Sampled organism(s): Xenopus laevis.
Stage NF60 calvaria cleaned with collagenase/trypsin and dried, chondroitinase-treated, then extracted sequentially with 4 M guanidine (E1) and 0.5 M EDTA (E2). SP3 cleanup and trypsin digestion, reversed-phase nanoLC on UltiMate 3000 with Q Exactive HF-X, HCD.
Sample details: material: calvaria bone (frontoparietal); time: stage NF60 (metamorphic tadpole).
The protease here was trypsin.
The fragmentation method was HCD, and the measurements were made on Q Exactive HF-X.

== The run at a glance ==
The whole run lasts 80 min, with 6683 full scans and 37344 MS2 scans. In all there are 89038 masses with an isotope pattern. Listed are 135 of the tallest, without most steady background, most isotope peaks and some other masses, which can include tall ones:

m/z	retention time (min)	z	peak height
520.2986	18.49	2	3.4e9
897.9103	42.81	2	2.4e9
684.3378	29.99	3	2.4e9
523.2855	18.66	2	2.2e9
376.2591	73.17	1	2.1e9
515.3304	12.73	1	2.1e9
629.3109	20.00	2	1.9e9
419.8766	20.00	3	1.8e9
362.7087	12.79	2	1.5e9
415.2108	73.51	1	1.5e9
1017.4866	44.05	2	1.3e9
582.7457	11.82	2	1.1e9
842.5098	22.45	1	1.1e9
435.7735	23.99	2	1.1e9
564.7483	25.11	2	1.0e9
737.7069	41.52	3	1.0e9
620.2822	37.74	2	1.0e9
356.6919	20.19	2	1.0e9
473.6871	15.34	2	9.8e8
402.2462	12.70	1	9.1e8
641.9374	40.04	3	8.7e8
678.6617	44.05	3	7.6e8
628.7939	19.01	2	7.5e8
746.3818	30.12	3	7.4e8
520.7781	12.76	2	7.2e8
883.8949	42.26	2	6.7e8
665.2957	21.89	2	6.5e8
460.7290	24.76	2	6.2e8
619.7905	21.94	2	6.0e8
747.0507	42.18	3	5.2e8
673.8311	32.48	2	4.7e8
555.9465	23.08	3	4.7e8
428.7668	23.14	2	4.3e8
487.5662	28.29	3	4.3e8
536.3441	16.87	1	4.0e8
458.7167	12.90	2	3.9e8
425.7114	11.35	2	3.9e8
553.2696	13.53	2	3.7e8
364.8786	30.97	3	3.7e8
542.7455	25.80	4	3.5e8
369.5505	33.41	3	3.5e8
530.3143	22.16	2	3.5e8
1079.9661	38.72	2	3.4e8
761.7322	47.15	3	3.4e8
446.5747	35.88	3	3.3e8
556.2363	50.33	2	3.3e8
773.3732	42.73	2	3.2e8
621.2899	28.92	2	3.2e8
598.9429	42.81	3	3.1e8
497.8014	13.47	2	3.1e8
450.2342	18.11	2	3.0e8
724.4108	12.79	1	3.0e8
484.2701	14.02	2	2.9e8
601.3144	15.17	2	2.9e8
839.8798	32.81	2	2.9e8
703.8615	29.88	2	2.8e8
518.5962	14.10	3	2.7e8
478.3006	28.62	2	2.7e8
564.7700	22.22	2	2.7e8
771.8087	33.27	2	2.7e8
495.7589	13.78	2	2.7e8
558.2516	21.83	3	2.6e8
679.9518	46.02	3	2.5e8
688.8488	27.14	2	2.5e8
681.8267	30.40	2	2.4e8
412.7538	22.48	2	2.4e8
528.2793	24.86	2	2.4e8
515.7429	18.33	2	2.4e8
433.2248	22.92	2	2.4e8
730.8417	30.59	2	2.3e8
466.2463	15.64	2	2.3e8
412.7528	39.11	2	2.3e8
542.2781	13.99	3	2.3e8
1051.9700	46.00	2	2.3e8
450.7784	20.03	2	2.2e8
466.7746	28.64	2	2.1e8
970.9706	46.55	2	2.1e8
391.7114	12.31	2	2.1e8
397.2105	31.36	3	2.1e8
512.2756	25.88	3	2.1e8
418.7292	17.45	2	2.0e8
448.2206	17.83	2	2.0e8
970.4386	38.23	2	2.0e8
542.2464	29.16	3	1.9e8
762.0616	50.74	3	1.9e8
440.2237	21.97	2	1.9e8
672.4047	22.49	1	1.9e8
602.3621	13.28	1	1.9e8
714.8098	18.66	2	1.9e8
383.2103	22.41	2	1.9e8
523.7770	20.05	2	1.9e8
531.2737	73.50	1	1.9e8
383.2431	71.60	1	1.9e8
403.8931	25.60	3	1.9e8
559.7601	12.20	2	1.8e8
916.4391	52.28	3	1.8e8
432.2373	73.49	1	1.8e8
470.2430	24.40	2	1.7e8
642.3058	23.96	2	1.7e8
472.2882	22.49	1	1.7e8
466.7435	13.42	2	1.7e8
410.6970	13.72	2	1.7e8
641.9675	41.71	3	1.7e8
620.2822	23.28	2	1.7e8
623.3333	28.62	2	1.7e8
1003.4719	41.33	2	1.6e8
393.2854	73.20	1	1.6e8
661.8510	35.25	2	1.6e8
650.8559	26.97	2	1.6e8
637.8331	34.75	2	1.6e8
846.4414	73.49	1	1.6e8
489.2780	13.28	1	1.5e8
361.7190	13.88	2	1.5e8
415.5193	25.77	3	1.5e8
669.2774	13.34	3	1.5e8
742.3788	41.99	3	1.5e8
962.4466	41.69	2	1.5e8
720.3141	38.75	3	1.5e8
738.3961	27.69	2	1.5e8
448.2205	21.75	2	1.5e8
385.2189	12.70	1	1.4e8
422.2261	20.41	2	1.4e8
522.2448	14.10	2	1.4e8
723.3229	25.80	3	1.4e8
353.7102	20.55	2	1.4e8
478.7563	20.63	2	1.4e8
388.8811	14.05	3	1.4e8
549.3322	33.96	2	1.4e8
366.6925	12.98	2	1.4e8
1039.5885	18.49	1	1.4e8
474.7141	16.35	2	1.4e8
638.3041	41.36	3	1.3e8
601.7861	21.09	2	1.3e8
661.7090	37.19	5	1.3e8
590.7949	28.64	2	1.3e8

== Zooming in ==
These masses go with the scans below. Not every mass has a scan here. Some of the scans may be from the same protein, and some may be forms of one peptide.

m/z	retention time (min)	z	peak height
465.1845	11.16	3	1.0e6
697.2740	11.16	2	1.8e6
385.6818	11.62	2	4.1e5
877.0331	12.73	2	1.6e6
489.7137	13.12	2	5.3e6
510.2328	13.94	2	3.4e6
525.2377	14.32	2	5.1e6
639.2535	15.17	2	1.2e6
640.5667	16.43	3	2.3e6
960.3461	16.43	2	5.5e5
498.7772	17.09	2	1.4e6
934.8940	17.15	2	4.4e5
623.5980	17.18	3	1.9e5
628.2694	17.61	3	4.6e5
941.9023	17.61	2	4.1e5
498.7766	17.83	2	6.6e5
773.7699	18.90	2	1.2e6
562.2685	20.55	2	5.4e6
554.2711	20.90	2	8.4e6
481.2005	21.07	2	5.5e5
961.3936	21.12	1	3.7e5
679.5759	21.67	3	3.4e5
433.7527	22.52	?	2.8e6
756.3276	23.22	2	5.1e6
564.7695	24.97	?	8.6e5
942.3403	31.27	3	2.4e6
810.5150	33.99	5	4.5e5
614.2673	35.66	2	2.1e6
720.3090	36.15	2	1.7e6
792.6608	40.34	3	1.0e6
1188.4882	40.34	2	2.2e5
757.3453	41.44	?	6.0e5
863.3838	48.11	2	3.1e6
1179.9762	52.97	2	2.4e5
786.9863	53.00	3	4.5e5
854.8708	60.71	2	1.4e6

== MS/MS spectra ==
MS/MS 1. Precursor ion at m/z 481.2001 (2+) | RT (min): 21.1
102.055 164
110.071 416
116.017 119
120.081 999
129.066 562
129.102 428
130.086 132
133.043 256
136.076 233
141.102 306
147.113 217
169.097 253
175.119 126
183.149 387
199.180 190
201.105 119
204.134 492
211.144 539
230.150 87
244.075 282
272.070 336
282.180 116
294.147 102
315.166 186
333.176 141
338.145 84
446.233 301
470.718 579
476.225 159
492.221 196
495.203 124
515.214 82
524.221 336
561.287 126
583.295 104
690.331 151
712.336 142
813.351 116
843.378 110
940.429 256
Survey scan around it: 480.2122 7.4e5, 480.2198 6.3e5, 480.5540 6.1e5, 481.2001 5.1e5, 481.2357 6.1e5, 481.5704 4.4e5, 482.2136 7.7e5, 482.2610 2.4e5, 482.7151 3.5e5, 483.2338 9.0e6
Ion assignments:
y2+: 204.134
y1-H2O+: 129.102
b2+: 272.070
a2+: 244.075
C(cam) immonium: 133.043
y1+: 147.113
y3-H2O+: 315.166
E immonium: 102.055
y6+: 690.331
y3+: 333.176
y1-NH3+: 130.086
y5+: 561.287
Candidate sequences:
#1 [Gln->pyro-Glu]-QC[Carbamidomethyl]EDLEGK (confident)

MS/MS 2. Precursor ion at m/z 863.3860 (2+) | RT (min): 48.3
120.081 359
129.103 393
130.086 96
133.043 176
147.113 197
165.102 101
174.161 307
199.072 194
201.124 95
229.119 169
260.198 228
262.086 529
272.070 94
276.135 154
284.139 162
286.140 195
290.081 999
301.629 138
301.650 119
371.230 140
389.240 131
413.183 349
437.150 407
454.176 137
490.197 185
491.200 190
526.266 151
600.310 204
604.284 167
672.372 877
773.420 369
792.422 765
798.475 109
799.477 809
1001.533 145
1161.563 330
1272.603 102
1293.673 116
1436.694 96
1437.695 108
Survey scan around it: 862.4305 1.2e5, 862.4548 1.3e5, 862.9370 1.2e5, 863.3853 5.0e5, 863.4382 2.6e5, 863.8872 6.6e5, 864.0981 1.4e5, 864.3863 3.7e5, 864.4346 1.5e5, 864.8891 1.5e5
Ion assignments:
b2+: 290.081
y5+: 672.372
a2+: 262.086
b3+: 437.150
y1-H2O+: 129.103
y6+: 773.420
F immonium: 120.081
internal PWE: 413.183
y9+: 1161.563
y2+: 260.198
y1+: 147.113
internal C[Carbamidomethyl]DIT: 490.197
a1+: 133.043
internal DI: 229.119
internal PW: 284.139
internal FQ: 276.135
internal PWEI: 526.266
y8+: 1001.533
y3-H2O+: 371.230
y3+: 389.240
y11+ iso1: 1437.695
y10-NH3+: 1272.603
y11+: 1436.694
y1-NH3+: 130.086
internal DI-CO: 201.124
b2-H2O+: 272.070
Candidate sequences:
#1 C[Carbamidomethyl]EFQC[Carbamidomethyl]DITPWEIK (confident)

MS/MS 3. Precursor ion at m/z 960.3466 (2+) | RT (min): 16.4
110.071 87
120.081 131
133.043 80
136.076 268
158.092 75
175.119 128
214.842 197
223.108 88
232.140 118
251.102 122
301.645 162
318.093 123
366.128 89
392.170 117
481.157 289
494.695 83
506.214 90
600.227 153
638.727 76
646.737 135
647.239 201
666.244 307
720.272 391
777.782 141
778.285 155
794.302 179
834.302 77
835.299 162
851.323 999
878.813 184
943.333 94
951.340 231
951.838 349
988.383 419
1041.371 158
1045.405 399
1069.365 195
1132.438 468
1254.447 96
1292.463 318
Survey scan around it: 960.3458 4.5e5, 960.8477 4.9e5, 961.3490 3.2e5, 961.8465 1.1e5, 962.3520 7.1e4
Ion assignments:
y7+: 851.323
y10+: 1132.438
y8+: 988.383
y9+: 1045.405
y12++: 720.272
prec-NH3++: 951.838
y11+: 1292.463
y5+: 666.244
b4+: 481.157
Y immonium: 136.076
prec-H2O++: 951.340
y11++ iso1: 647.239
b9+: 1069.365
y15++: 878.813
y6+: 794.302
y14++: 835.299
a9+: 1041.371
y13++ iso1: 778.285
y13++: 777.782
y11++: 646.737
F immonium: 120.081
y1+: 175.119
internal SDD: 318.093
b2+: 251.102
y2+: 232.140
y3+: 392.170
b11+: 1254.447
y4+: 506.214
b3+: 366.128
a2+: 223.108
H immonium: 110.071
y8++: 494.695
C(cam) immonium: 133.043
y7-NH3+: 834.302
y1-NH3+: 158.092
Candidate sequences:
#1 YSDDFC[Carbamidomethyl]SGHGQC[Carbamidomethyl]NC[Carbamidomethyl]GR (confident)

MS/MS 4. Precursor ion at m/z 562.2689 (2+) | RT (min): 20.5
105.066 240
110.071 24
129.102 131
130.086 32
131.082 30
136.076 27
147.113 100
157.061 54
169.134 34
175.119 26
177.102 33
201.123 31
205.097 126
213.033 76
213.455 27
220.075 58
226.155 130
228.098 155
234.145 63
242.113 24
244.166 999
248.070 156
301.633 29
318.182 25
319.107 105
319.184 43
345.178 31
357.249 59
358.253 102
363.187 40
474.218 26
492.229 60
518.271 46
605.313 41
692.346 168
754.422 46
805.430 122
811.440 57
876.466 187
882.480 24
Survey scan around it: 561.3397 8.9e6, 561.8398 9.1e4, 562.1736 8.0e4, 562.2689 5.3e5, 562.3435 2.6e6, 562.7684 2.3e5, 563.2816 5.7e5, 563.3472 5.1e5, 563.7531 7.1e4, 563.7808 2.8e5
Ion assignments:
y8+: 876.466
y6+: 692.346
b2+: 248.070
y1-H2O+: 129.102
y7+: 805.430
b3+: 319.107
y1+: 147.113
y2+: 234.145
y4+: 492.229
a2+: 220.075
y5+: 605.313
y3+: 363.187
y1-NH3+: 130.086
y3-H2O+: 345.178
y4-H2O+: 474.218
Candidate sequences:
#1 SC[Carbamidomethyl]ALSIEESK (confident)

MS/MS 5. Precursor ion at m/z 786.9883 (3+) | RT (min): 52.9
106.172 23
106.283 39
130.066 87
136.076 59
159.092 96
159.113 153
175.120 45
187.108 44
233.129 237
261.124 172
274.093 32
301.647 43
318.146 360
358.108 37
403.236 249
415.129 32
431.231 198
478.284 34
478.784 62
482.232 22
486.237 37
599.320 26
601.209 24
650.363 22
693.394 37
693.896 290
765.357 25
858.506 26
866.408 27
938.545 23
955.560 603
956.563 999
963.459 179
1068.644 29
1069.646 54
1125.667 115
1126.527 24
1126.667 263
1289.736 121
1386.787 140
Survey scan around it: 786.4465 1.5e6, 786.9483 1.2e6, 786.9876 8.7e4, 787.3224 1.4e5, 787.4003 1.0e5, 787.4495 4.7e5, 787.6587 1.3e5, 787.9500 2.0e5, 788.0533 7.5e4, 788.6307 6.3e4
Ion assignments:
y8+: 963.459
W immonium: 159.092
Y immonium: 136.076
y1+: 175.120
b3+: 358.108
b4+: 415.129
y7+: 866.408
y6+: 765.357
y9+: 1126.527
b5+: 601.209
y8++: 482.232
Candidate sequences:
#1 C[Pyro-carbamidomethyl]DVGWSGEAC[Carbamidomethyl]QYPTTC[Carbamidomethyl]DLTR (possible)

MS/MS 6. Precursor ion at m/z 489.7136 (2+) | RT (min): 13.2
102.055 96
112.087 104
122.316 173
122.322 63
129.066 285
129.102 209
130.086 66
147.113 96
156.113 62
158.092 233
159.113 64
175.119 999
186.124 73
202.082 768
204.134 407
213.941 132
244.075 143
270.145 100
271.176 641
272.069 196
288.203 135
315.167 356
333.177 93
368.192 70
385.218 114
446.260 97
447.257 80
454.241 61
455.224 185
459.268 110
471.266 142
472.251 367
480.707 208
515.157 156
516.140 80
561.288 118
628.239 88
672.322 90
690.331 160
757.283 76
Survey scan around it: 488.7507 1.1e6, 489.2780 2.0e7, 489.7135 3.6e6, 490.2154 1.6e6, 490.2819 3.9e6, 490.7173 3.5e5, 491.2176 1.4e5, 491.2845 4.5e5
Against scan 1, this peptide measures about 17.03 Da heavier. Recurring here: scan 1's y1+, y2+, y3+, y5+ and y6+.
Ion assignments:
y2+: 204.134
y3-H2O+: 315.167
y1-H2O+: 129.102
prec-H2O++: 480.707
b2-NH3+: 272.069
y6+: 690.331
b4-H2O+: 515.157
y5+: 561.288
y4+: 446.260
E immonium: 102.055
y1+: 147.113
y3+: 333.177
y6-H2O+: 672.322
b5-H2O+: 628.239
b4-NH3+: 516.140
b6-H2O+: 757.283
y2-H2O+: 186.124
y1-NH3+: 130.086
Candidate sequences:
#1 QC[Carbamidomethyl]EDLEGK (confident)

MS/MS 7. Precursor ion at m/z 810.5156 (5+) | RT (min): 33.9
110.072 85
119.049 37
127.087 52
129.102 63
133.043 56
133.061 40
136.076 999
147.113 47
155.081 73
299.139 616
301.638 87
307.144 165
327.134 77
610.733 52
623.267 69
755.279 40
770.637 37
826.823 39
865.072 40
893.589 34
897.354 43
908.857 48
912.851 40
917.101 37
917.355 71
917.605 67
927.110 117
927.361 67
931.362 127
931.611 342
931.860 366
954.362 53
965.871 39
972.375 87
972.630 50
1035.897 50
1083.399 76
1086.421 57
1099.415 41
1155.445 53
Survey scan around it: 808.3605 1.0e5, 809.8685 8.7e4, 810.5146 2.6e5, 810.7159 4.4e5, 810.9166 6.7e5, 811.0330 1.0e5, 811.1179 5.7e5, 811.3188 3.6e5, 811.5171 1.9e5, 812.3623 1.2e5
Ion assignments:
Y immonium: 136.076
a2+: 299.139
y2+: 307.144
H immonium: 110.072
b2+: 327.134
y9+: 1083.399
internal GP: 155.081
y5+: 623.267
y1-H2O+: 129.102
y19++: 1086.421
C(cam) immonium: 133.043
y17++: 954.362
internal GP-CO: 127.087
y10++: 610.733
y18++: 1035.897
y1+: 147.113
Candidate sequences:
#1 YYGPLC[Carbamidomethyl]EC[Carbamidomethyl]HDWVC[Carbamidomethyl]HTYDGQVC[Carbamidomethyl]AGHGQC[Carbamidomethyl]DC[Carbamidomethyl]GVC[Carbamidomethyl]K (probable)

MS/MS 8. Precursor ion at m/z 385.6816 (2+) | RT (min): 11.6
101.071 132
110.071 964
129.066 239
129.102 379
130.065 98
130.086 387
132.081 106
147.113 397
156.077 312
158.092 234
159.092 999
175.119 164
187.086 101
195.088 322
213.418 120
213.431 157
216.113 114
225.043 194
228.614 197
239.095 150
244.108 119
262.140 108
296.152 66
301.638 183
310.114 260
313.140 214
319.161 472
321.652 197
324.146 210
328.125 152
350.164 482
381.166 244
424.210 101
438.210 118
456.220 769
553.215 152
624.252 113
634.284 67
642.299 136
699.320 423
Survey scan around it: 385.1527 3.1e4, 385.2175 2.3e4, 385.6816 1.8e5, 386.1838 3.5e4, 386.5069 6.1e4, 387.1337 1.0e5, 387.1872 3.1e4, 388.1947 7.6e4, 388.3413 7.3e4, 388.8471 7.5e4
Ion assignments:
W immonium: 159.092
H immonium: 110.071
y4+: 456.220
y6++: 350.164
y3+: 319.161
y6+: 699.320
y1+: 147.113
y1-NH3+: 130.086
y1-H2O+: 129.102
internal HG: 195.088
internal HGD: 310.114
internal GWH: 381.166
b2+: 129.066
y5-NH3++: 313.140
internal WH: 324.146
y4++: 228.614
y5++: 321.652
y5+: 642.299
a2+: 101.071
internal GW: 244.108
y4-H2O+: 438.210
internal GW-CO: 216.113
b6+: 624.252
y2+: 262.140
internal WH-CO: 296.152
Candidate sequences:
#1 AGWHGDK (confident)

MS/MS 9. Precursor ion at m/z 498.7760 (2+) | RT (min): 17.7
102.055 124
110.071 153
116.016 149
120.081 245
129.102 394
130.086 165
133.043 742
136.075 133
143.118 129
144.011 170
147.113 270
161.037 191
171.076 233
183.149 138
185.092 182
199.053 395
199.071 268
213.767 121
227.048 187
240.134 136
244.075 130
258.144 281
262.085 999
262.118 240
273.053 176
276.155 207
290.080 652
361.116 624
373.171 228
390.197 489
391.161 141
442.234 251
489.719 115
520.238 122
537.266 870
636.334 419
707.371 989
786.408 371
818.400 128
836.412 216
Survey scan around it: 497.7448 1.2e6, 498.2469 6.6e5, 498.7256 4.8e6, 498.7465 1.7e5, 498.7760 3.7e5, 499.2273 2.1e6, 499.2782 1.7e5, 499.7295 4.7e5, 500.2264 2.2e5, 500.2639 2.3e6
Ion assignments:
y7+: 786.408
y8++: 442.234
a2+: 183.149
E immonium: 102.055
Candidate sequences:
#1 LPPAVSEQR (possible)
Likely also present: C[Carbamidomethyl]EAVFNEK (2+), giving y1+ 147.113, y2+ 276.155, b2+ 290.080, b3+ 361.116, y3+ 390.197, y4+ 537.266, y5+ 636.334, y6+ 707.371, y7+ 836.412

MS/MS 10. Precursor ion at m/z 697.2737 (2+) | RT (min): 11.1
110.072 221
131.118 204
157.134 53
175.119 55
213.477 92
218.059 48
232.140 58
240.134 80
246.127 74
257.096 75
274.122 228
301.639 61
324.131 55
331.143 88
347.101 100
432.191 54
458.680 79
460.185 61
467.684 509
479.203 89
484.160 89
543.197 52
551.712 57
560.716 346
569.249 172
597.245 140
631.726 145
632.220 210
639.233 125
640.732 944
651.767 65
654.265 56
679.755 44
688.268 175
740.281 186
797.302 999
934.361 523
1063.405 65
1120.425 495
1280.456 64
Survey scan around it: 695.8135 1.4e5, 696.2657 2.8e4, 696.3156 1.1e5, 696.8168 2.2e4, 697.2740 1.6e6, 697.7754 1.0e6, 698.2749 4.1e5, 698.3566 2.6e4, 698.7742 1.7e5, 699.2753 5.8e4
Ion assignments:
y7+: 797.302
y11++: 640.732
y8+: 934.361
y8++: 467.684
y10+: 1120.425
y10++: 560.716
b2+: 274.122
H immonium: 110.072
y11-NH3++: 632.220
y6+: 740.281
prec-H2O++: 688.268
a5+: 569.249
y11-H2O++: 631.726
b5+: 597.245
y5+: 639.233
internal C[Carbamidomethyl]GE: 347.101
y4+: 479.203
internal C[Carbamidomethyl]GEH: 484.160
b3+: 331.143
y8-H2O++: 458.680
a2+: 246.127
y9+: 1063.405
y11+: 1280.456
b4+: 460.185
y2+: 232.140
y10-H2O++: 551.712
b6+: 654.265
internal GEH: 324.131
y1+: 175.119
a4+: 432.191
internal C[Carbamidomethyl]G: 218.059
Candidate sequences:
#1 IC[Carbamidomethyl]GEHGTC[Carbamidomethyl]SC[Carbamidomethyl]GR (confident)

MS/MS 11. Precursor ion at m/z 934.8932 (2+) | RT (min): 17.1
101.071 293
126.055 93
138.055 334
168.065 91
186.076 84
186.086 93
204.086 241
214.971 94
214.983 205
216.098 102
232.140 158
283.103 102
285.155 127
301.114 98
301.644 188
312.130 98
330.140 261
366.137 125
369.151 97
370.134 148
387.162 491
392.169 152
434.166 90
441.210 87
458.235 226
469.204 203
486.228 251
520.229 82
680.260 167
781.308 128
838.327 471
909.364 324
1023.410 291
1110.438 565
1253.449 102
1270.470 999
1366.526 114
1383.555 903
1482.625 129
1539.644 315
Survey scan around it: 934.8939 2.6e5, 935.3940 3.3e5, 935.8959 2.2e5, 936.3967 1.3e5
Ion assignments:
y11+: 1270.470
y12+: 1383.555
y10+: 1110.438
b4+: 387.162
y7+: 838.327
y8+: 909.364
y14+: 1539.644
Q immonium: 101.071
y9+: 1023.410
b3+: 330.140
b5+: 486.228
a5+: 458.235
b5-NH3+: 469.204
y5+: 680.260
y2+: 232.140
y3+: 392.169
b4-NH3+: 370.134
y13+: 1482.625
y6+: 781.308
internal QGV: 285.155
y12-NH3+: 1366.526
internal SQ: 216.098
y11-NH3+: 1253.449
b3-H2O+: 312.130
b4-H2O+: 369.151
internal QG: 186.086
y4+: 520.229
Candidate sequences:
#1 NSQGVIC[Carbamidomethyl]SNAGTC[Carbamidomethyl]QC[Carbamidomethyl]GR (confident)

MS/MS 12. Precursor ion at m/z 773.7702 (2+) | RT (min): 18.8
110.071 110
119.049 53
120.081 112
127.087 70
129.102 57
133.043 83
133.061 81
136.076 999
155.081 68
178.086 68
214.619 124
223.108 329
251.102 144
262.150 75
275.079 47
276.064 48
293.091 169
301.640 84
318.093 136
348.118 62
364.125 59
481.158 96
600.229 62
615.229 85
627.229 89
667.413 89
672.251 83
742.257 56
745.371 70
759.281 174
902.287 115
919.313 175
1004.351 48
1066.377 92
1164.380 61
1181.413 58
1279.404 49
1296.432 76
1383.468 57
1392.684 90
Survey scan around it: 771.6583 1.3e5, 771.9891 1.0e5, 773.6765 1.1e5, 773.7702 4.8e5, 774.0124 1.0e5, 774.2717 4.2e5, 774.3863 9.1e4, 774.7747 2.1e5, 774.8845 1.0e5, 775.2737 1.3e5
Compared with scan 3, the neutral mass is about 373.15 Da lighter. Recurring here: scan 3's b2+ and b4+. Moved by the same mass: that scan's y4+ to 133.061 (y1+ here), y5+ to 293.091 (y2+ here), y8+ to 615.229 (y5+ here), y9+ to 672.251 (y6+ here), y10+ to 759.281 (y7+ here).
Ion assignments:
Y immonium: 136.076
a2+: 223.108
y8+: 919.313
y7+: 759.281
y2+: 293.091
b2+: 251.102
internal SDD: 318.093
y8-NH3+: 902.287
F immonium: 120.081
H immonium: 110.071
b4+: 481.158
y9+: 1066.377
y5+: 615.229
C(cam) immonium: 133.043
y6+: 672.251
y1+: 133.061
y11+: 1296.432
b3-H2O+: 348.118
y10-NH3+: 1164.380
y10+: 1181.413
y12+: 1383.468
y7-NH3+: 742.257
y11-NH3+: 1279.404
y2-NH3+: 276.064
y2-H2O+: 275.079
Candidate sequences:
#1 YSDDFC[Carbamidomethyl]SGHGQC[Carbamidomethyl]N (confident)

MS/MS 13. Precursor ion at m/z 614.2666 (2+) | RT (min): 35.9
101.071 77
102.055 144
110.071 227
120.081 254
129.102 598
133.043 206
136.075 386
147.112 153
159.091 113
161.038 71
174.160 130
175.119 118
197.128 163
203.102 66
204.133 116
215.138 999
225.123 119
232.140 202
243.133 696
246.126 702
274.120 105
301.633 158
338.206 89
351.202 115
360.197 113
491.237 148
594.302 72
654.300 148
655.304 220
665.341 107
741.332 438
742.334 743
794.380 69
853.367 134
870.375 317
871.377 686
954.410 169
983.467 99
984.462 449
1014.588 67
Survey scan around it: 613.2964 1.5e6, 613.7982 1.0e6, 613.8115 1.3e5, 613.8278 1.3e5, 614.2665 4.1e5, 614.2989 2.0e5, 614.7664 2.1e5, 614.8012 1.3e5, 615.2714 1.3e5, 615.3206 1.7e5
Ion assignments:
a2+: 246.126
y1-H2O+: 129.102
F immonium: 120.081
a1+: 133.043
y8+: 954.410
y1+: 147.112
E immonium: 102.055
y2+: 204.133
y3+: 351.202
W immonium: 159.091
y6+: 665.341
b2+: 274.120
y5+: 594.302
y7+: 794.380
Candidate sequences:
#1 C[Carbamidomethyl]IC[Carbamidomethyl]EAGWFGK (confident)
Likely also present: ELLESYMQGR (2+), giving y1+ 175.119, y2+ 232.140, b2+ 243.133, y3+ 360.197, y4+ 491.237, y5+ 654.300, y6+ 741.332, y7+ 870.375

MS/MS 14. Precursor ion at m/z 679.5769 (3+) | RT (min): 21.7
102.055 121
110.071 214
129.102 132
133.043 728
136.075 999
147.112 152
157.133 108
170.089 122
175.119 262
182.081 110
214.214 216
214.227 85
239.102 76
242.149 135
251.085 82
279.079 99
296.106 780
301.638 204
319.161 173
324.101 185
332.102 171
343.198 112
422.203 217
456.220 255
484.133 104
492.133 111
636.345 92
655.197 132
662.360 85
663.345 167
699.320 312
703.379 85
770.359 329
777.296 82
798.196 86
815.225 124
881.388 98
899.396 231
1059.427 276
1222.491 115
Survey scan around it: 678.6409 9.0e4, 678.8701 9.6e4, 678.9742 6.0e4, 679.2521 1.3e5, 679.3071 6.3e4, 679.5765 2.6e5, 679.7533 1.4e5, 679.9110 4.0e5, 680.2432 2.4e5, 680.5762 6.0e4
Relative to scan 8, this peptide measures about 1266.36 Da heavier. The peaks in common include scan 8's y1+, y3+, y4+ and y6+.
Ion assignments:
Y immonium: 136.075
a2+: 296.106
a1+: 133.043
y7+: 770.359
y6+: 699.320
y9+: 1059.427
y4+: 456.220
y8+: 899.396
H immonium: 110.071
b2+: 324.101
y3+: 319.161
internal C[Carbamidomethyl]GN: 332.102
y1+: 147.112
b5+: 655.197
y1-H2O+: 129.102
b6+: 815.225
E immonium: 102.055
y10+: 1222.491
internal C[Carbamidomethyl]GNC[Carbamidomethyl]: 492.133
b3+: 484.133
y8-H2O+: 881.388
b6-NH3+: 798.196
y13++: 777.296
Candidate sequences:
#1 C[Carbamidomethyl]YC[Carbamidomethyl]GNC[Carbamidomethyl]YC[Carbamidomethyl]EAGWHGDK (confident)

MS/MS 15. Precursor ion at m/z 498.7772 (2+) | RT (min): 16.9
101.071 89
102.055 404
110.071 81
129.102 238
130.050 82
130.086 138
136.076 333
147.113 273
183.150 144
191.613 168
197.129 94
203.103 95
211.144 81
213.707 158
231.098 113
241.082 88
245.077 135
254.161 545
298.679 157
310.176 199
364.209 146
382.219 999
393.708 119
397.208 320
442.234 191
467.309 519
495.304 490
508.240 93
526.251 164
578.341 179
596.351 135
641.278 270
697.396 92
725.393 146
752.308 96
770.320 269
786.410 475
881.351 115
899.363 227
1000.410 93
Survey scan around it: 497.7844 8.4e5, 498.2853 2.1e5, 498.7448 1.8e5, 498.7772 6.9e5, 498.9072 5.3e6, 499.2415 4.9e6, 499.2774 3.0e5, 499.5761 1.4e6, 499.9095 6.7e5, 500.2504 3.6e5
Ion assignments:
y7+: 786.410
E immonium: 102.055
y8++: 442.234
a2+: 183.150
y7++: 393.708
Q immonium: 101.071
b2+: 211.144
Candidate sequences:
#1 LPPAVSEQR (unlikely)
Likely also present: RPQITEEDESYK (3+), giving y1+ 147.113, b2+ 254.161, y2+ 310.176, b3+ 382.219, y3+ 397.208, b4+ 495.304, y4+ 526.251, b5+ 596.351, y5+ 641.278, b6+ 725.393, y6+ 770.320, y7+ 899.363, y8+ 1000.410

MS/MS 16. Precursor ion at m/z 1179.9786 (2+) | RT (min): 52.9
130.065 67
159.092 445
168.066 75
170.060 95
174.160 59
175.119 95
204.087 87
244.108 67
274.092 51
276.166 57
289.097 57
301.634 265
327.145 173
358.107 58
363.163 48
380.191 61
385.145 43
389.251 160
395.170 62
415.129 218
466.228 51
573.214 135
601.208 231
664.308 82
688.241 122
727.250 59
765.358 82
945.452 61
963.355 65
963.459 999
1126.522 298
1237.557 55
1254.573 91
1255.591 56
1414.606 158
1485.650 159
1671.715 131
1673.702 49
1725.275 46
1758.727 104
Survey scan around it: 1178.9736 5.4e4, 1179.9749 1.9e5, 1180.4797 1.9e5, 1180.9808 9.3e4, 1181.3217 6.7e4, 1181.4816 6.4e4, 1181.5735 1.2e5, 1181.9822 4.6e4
Ion assignments:
y8+: 963.459
W immonium: 159.092
y9+: 1126.522
b5+: 601.208
b4+: 415.129
y3+: 389.251
y12+: 1485.650
y11+: 1414.606
a5+: 573.214
y14+: 1671.715
b6+: 688.241
y1+: 175.119
y10+: 1254.573
y6+: 765.358
y5+: 664.308
internal GW: 244.108
y8-H2O+: 945.452
b7-H2O+: 727.250
b3+: 358.107
y2+: 276.166
internal C[Carbamidomethyl]Q: 289.097
y10-NH3+: 1237.557
Candidate sequences:
#1 C[Pyro-carbamidomethyl]DVGWSGEAC[Carbamidomethyl]QYPTTC[Carbamidomethyl]DLTR (likely)

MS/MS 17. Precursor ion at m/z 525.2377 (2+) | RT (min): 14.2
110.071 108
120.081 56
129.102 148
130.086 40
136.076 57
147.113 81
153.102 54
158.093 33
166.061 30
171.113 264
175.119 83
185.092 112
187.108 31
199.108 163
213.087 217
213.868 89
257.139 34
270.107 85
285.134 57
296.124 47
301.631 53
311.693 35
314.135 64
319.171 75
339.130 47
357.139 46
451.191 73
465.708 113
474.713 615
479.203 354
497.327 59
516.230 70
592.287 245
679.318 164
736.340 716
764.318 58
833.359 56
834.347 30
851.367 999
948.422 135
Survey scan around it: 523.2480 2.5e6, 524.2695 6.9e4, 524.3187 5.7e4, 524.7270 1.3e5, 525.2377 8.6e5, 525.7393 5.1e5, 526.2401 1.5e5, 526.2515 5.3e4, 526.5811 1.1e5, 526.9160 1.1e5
Ion assignments:
y8+: 851.367
y7+: 736.340
y9++: 474.713
y4+: 479.203
a2+: 171.113
y5+: 592.287
internal PD: 213.087
y6+: 679.318
b2+: 199.108
y9+: 948.422
y9-H2O++: 465.708
internal PD-CO: 185.092
internal PDG: 270.107
y1+: 175.119
y3+: 319.171
prec-H2O++: 516.230
b3+: 314.135
y8-H2O+: 833.359
b3-H2O+: 296.124
internal PDGS: 357.139
y1-NH3+: 158.093
y8-NH3+: 834.347
Candidate sequences:
#1 TPDGSIC[Carbamidomethyl]SGR (confident)

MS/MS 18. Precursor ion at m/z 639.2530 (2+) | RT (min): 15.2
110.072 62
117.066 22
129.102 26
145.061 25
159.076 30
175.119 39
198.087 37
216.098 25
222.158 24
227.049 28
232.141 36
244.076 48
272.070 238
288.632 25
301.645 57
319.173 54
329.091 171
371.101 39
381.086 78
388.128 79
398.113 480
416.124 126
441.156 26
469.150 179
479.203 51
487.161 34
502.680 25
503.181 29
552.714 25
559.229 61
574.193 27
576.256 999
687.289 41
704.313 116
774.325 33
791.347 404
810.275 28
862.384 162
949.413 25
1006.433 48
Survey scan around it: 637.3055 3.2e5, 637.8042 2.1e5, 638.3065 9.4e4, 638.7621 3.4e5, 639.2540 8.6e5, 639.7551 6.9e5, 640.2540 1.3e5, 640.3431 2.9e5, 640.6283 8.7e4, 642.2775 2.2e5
Ion assignments:
y5+: 576.256
b4-H2O+: 398.113
y7+: 791.347
b2+: 272.070
b5-H2O+: 469.150
b3+: 329.091
y8+: 862.384
b4+: 416.124
y6+: 704.313
a4+: 388.128
y3+: 319.173
y4+: 479.203
a2+: 244.076
y10+: 1006.433
y6-NH3+: 687.289
y1+: 175.119
internal SQ-H2O: 198.087
y2+: 232.141
b5+: 487.161
y7-NH3+: 774.325
internal SA: 159.076
b6+: 574.193
internal GS: 145.061
y9+: 949.413
internal SQ: 216.098
internal GS-CO: 117.066
Candidate sequences:
#1 C[Carbamidomethyl]Q[Ammonia-loss]GSASQPC[Carbamidomethyl]SGR (probable)

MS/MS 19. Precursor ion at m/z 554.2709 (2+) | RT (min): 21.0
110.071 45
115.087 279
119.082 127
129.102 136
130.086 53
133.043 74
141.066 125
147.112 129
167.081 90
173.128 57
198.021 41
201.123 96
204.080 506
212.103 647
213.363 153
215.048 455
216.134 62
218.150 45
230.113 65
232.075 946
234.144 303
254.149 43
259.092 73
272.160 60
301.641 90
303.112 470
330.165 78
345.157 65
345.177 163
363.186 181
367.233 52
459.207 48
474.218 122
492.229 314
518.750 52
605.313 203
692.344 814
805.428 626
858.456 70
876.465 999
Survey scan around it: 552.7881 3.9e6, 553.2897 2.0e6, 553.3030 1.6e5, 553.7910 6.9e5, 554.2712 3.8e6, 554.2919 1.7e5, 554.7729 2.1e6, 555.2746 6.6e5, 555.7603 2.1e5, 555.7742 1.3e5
Ion assignments:
y8+: 876.465
b2+: 232.075
y6+: 692.344
y7+: 805.428
a2+: 204.080
b3+: 303.112
y4+: 492.229
y2+: 234.144
y5+: 605.313
y3+: 363.186
y3-H2O+: 345.177
y1-H2O+: 129.102
y1+: 147.112
y4-H2O+: 474.218
internal LS: 201.123
internal SIE: 330.165
C(cam) immonium: 133.043
internal EE: 259.092
y8-H2O+: 858.456
internal C[Carbamidomethyl]AL: 345.157
y2-H2O+: 216.134
internal ALS: 272.160
internal LS-CO: 173.128
y1-NH3+: 130.086
y9++: 518.750
internal SIEE: 459.207
internal ALS-H2O: 254.149
Candidate sequences:
#1 AC[Carbamidomethyl]ALSIEESK (confident)

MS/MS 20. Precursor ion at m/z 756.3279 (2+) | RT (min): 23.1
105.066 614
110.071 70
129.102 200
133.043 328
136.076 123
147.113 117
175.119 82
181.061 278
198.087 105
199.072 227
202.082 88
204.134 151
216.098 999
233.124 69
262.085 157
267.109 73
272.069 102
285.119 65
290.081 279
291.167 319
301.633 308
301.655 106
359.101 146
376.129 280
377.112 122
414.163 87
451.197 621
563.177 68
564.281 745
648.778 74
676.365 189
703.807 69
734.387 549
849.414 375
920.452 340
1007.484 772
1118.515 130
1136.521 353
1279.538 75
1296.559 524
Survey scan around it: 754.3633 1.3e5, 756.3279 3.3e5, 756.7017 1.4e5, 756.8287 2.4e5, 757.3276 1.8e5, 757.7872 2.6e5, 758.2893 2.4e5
Ion assignments:
b2+: 216.098
y10+: 1007.484
y5+: 564.281
y4+: 451.197
y7+: 734.387
y12+: 1296.559
y8+: 849.414
y11+: 1136.521
y9+: 920.452
C(cam) immonium: 133.043
y3+: 291.167
b3+: 376.129
internal C[Carbamidomethyl]E: 290.081
b2-NH3+: 199.072
y1-H2O+: 129.102
internal C[Carbamidomethyl]E-CO: 262.085
y2+: 204.134
b3-NH3+: 359.101
y11-H2O+: 1118.515
internal C[Carbamidomethyl]ES: 377.112
y1+: 147.113
b2-H2O+: 198.087
internal C[Carbamidomethyl]E-H2O: 272.069
y12-NH3+: 1279.538
y12++: 648.778
y13-H2O++: 703.807
Candidate sequences:
#1 SQC[Carbamidomethyl]ESADGILC[Carbamidomethyl]SGK (confident)

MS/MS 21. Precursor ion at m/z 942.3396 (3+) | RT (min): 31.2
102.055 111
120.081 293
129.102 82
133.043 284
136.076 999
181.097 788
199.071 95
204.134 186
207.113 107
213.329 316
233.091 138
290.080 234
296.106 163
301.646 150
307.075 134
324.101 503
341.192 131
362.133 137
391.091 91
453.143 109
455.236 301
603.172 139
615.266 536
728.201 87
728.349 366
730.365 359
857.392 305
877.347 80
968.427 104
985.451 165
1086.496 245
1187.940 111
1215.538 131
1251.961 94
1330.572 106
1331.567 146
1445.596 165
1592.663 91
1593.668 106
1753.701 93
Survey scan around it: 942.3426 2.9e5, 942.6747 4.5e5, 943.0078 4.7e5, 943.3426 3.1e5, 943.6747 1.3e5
Ion assignments:
Y immonium: 136.076
y6+: 615.266
b2+: 324.101
y7+: 728.349
y8+: 857.392
y5+: 455.236
F immonium: 120.081
C(cam) immonium: 133.043
y10+: 1086.496
internal C[Carbamidomethyl]E: 290.080
y2+: 204.134
y9+: 985.451
y13+: 1445.596
a2+: 296.106
y12+ iso1: 1331.567
y11+: 1215.538
y3+: 341.192
E immonium: 102.055
b3+: 453.143
y14+ iso1: 1593.668
y12+: 1330.572
y9-NH3+: 968.427
internal C[Carbamidomethyl]DD: 391.091
y14+: 1592.663
b5+: 728.201
y1-H2O+: 129.102
Candidate sequences:
#1 YC[Carbamidomethyl]EC[Carbamidomethyl]DDTEC[Carbamidomethyl]FDDETQEIC[Carbamidomethyl]GGHGK (confident)

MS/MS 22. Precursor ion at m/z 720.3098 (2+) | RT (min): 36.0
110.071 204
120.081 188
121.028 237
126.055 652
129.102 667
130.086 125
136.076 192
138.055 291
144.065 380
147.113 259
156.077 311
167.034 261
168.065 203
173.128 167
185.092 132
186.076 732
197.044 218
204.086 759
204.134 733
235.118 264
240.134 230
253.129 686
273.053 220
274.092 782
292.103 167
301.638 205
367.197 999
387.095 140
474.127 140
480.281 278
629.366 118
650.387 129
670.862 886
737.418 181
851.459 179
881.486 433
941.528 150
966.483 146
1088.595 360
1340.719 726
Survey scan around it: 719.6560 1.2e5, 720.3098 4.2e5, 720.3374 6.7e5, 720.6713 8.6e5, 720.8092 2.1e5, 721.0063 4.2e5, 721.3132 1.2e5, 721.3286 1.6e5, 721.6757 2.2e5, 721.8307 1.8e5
Ion assignments:
y3+: 367.197
y2+: 204.134
y1-H2O+: 129.102
y4+: 480.281
y1+: 147.113
b2+: 273.053
Y immonium: 136.076
y7+: 737.418
y8+: 851.459
y9+: 966.483
b3+: 387.095
b4+: 474.127
y6+: 650.387
y1-NH3+: 130.086
Candidate sequences:
#1 C[Pyro-carbamidomethyl]ENSDNSGLIYGK (likely)

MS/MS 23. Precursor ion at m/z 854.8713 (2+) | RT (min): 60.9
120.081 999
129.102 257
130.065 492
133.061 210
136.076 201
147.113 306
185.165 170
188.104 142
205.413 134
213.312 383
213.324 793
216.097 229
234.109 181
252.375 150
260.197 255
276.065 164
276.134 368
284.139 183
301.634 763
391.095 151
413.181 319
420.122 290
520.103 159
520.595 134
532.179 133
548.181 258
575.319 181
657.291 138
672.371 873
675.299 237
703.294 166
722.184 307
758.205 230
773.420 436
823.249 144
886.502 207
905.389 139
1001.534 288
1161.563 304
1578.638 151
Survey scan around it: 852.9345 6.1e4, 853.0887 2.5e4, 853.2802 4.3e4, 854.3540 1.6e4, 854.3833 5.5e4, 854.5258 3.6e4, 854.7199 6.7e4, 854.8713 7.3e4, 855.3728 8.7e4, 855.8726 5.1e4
Compared with scan 2, this peptide measures about 17.03 Da lighter. The peaks in common include scan 2's y1+, y2+, y5+, y6+, y8+ and y9+. Shifted by that mass: scan 2's b3+ to 420.122.
Ion assignments:
F immonium: 120.081
y5+: 672.371
y6+: 773.420
internal PWE: 413.181
y1+: 147.113
y9+: 1161.563
b3+: 420.122
y8+: 1001.534
b4+: 548.181
y1-H2O+: 129.102
y2+: 260.197
y7+: 886.502
y4+: 575.319
Candidate sequences:
#1 C[Pyro-carbamidomethyl]EFQC[Carbamidomethyl]DITPWEIK (likely)

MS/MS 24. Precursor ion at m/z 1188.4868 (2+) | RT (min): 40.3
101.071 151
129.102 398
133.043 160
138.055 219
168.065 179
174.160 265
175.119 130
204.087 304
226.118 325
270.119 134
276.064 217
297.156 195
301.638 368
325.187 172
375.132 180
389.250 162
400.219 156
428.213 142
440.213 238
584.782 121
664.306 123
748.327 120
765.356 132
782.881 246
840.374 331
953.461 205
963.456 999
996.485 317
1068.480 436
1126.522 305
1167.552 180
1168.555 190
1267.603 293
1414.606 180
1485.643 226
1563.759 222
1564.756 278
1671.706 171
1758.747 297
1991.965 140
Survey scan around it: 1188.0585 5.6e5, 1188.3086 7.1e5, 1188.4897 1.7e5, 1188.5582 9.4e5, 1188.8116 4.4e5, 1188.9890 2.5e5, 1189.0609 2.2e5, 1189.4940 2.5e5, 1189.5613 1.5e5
Ion assignments:
y8+: 963.456
y9+: 1126.522
y15+: 1758.747
y12+: 1485.643
b2+: 276.064
b3+: 375.132
y11+: 1414.606
y14+: 1671.706
y3+: 389.250
a1+: 133.043
Q immonium: 101.071
y6+: 765.356
y1+: 175.119
y5+: 664.306
y6-NH3+: 748.327
Candidate sequences:
#1 C[Carbamidomethyl]DVGWSGEAC[Carbamidomethyl]QYPTTC[Carbamidomethyl]DLTR (confident)

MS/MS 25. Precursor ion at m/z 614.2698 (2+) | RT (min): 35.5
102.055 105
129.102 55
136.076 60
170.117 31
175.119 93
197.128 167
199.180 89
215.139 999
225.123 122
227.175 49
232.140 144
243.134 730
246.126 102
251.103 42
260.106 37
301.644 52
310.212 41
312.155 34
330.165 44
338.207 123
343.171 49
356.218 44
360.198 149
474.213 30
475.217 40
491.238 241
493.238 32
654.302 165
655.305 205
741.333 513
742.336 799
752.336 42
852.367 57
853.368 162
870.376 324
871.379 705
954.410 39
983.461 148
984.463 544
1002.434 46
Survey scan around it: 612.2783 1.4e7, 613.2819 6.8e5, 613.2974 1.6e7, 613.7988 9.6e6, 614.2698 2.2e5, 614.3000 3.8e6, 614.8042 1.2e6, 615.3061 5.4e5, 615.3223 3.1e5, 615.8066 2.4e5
Ion assignments:
E immonium: 102.055
a2+: 246.126
y1-H2O+: 129.102
y8+: 954.410
Candidate sequences:
#1 C[Carbamidomethyl]IC[Carbamidomethyl]EAGWFGK (possible)
Likely also present: ELLESYMQGR (2+), giving y1+ 175.119, y2+ 232.140, b2+ 243.134, b3+ 356.218, y3+ 360.198, y4+ 491.238, y5+ 654.302, y6+ 741.333, y7+ 870.376, y8+ 983.461

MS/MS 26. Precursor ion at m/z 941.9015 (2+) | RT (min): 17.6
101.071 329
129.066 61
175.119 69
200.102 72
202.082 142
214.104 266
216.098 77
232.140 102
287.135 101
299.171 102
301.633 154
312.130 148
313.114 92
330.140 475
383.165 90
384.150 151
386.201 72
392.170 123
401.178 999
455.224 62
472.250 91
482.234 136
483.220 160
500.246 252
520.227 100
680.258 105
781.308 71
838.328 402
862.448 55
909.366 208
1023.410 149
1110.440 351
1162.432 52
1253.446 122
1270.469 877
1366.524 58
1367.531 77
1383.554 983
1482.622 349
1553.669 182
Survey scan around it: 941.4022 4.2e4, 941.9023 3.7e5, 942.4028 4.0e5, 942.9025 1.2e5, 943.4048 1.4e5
Ion assignments:
b4+: 401.178
y12+: 1383.554
y11+: 1270.469
b3+: 330.140
y7+: 838.328
y10+: 1110.440
y13+: 1482.622
Q immonium: 101.071
b5+: 500.246
y8+: 909.366
y14+: 1553.669
b5-NH3+: 483.220
b4-NH3+: 384.150
y9+: 1023.410
b3-H2O+: 312.130
b2+: 202.082
b5-H2O+: 482.234
y3+: 392.170
y11-NH3+: 1253.446
y5+: 680.258
y2+: 232.140
internal QAV: 299.171
internal SQA: 287.135
y4+: 520.227
b3-NH3+: 313.114
a5+: 472.250
b4-H2O+: 383.165
internal SQ: 216.098
y12-NH3+ iso1: 1367.531
internal SQAV: 386.201
internal QA: 200.102
y6+: 781.308
y1+: 175.119
internal AG: 129.066
y12-NH3+: 1366.524
Candidate sequences:
#1 NSQAVIC[Carbamidomethyl]SNAGTC[Carbamidomethyl]QC[Carbamidomethyl]GR (confident)

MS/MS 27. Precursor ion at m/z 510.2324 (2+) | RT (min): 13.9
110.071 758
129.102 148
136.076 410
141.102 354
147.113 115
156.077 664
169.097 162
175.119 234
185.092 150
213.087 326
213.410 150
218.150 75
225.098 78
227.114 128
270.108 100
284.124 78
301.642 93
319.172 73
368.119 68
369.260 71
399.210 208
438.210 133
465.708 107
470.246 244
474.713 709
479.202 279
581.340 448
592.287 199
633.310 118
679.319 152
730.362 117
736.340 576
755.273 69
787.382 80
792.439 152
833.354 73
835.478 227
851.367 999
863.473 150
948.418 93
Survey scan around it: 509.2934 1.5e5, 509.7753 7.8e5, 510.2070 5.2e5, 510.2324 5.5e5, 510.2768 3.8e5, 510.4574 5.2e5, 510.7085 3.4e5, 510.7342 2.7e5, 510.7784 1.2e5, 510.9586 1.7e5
Ion assignments:
y8+: 851.367
y9++: 474.713
y7+: 736.340
a2+: 141.102
internal PD: 213.087
y4+: 479.202
y1+: 175.119
y5+: 592.287
b2+: 169.097
y6+: 679.319
internal PD-CO: 185.092
y9-H2O++: 465.708
internal PDG: 270.108
y9+: 948.418
b3+: 284.124
y3+: 319.172
y8-H2O+: 833.354
Candidate sequences:
#1 APDGSIC[Carbamidomethyl]SGR (confident)

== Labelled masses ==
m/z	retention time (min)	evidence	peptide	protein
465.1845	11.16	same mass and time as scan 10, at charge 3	IC[Carbamidomethyl]GEHGTC[Carbamidomethyl]SC[Carbamidomethyl]GR	itgbl1
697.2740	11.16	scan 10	IC[Carbamidomethyl]GEHGTC[Carbamidomethyl]SC[Carbamidomethyl]GR	itgbl1
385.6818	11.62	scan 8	AGWHGDK	itgbl1
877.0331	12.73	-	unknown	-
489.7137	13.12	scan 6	QC[Carbamidomethyl]EDLEGK	itgbl1
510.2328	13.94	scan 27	APDGSIC[Carbamidomethyl]SGR	a variant or close relative of itgbl1
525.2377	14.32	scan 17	TPDGSIC[Carbamidomethyl]SGR	itgbl1
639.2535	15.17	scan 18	C[Carbamidomethyl]Q[Ammonia-loss]GSASQPC[Carbamidomethyl]SGR	itgbl1
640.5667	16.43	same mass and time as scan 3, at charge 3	YSDDFC[Carbamidomethyl]SGHGQC[Carbamidomethyl]NC[Carbamidomethyl]GR	itgbl1
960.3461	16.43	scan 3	YSDDFC[Carbamidomethyl]SGHGQC[Carbamidomethyl]NC[Carbamidomethyl]GR	itgbl1
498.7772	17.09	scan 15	LPPAVSEQR (only a guess)	a variant or close relative of itgbl1, if the peptide is right
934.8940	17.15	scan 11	NSQGVIC[Carbamidomethyl]SNAGTC[Carbamidomethyl]QC[Carbamidomethyl]GR	a variant or close relative of itgbl1
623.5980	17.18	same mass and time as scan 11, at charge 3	NSQGVIC[Carbamidomethyl]SNAGTC[Carbamidomethyl]QC[Carbamidomethyl]GR	a variant or close relative of itgbl1
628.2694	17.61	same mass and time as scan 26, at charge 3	NSQAVIC[Carbamidomethyl]SNAGTC[Carbamidomethyl]QC[Carbamidomethyl]GR	itgbl1
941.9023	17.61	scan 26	NSQAVIC[Carbamidomethyl]SNAGTC[Carbamidomethyl]QC[Carbamidomethyl]GR	itgbl1
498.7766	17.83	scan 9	LPPAVSEQR (only a guess)	a variant or close relative of itgbl1, if the peptide is right
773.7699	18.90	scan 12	YSDDFC[Carbamidomethyl]SGHGQC[Carbamidomethyl]N	itgbl1
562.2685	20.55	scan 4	SC[Carbamidomethyl]ALSIEESK	a variant or close relative of itgbl1
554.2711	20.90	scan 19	AC[Carbamidomethyl]ALSIEESK	itgbl1
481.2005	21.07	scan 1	[Gln->pyro-Glu]-QC[Carbamidomethyl]EDLEGK	itgbl1
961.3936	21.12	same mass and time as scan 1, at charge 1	[Gln->pyro-Glu]-QC[Carbamidomethyl]EDLEGK	itgbl1
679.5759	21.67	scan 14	C[Carbamidomethyl]YC[Carbamidomethyl]GNC[Carbamidomethyl]YC[Carbamidomethyl]EAGWHGDK	itgbl1
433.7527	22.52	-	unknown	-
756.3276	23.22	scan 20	SQC[Carbamidomethyl]ESADGILC[Carbamidomethyl]SGK	a variant or close relative of itgbl1
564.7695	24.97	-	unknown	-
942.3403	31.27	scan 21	YC[Carbamidomethyl]EC[Carbamidomethyl]DDTEC[Carbamidomethyl]FDDETQEIC[Carbamidomethyl]GGHGK	itgbl1
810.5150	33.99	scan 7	YYGPLC[Carbamidomethyl]EC[Carbamidomethyl]HDWVC[Carbamidomethyl]HTYDGQVC[Carbamidomethyl]AGHGQC[Carbamidomethyl]DC[Carbamidomethyl]GVC[Carbamidomethyl]K	itgbl1
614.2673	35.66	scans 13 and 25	C[Carbamidomethyl]IC[Carbamidomethyl]EAGWFGK	itgbl1
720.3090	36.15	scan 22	C[Pyro-carbamidomethyl]ENSDNSGLIYGK (uncertain)	itgbl1, if the peptide is right
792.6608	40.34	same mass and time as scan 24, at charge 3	C[Carbamidomethyl]DVGWSGEAC[Carbamidomethyl]QYPTTC[Carbamidomethyl]DLTR	itgbl1
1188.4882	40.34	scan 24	C[Carbamidomethyl]DVGWSGEAC[Carbamidomethyl]QYPTTC[Carbamidomethyl]DLTR	itgbl1
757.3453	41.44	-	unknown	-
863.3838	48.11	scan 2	C[Carbamidomethyl]EFQC[Carbamidomethyl]DITPWEIK	itgbl1
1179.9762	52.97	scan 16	C[Pyro-carbamidomethyl]DVGWSGEAC[Carbamidomethyl]QYPTTC[Carbamidomethyl]DLTR (uncertain)	itgbl1, if the peptide is right
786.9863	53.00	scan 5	C[Pyro-carbamidomethyl]DVGWSGEAC[Carbamidomethyl]QYPTTC[Carbamidomethyl]DLTR (only a guess)	itgbl1, if the peptide is right
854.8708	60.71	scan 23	C[Pyro-carbamidomethyl]EFQC[Carbamidomethyl]DITPWEIK (uncertain)	itgbl1, if the peptide is right

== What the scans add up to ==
- Scans 1, 2, 3, 4, 6, 7, 8, 10, 11, 12, 13, 14, 17, 18, 19, 20, 21, 24, 26 and 27: 19 peptides of Integrin beta-like protein 1 (itgbl1, Q5M9B3) or of its close relatives. Scans 5, 9, 15, 16, 22, 23 and 25 may belong here too.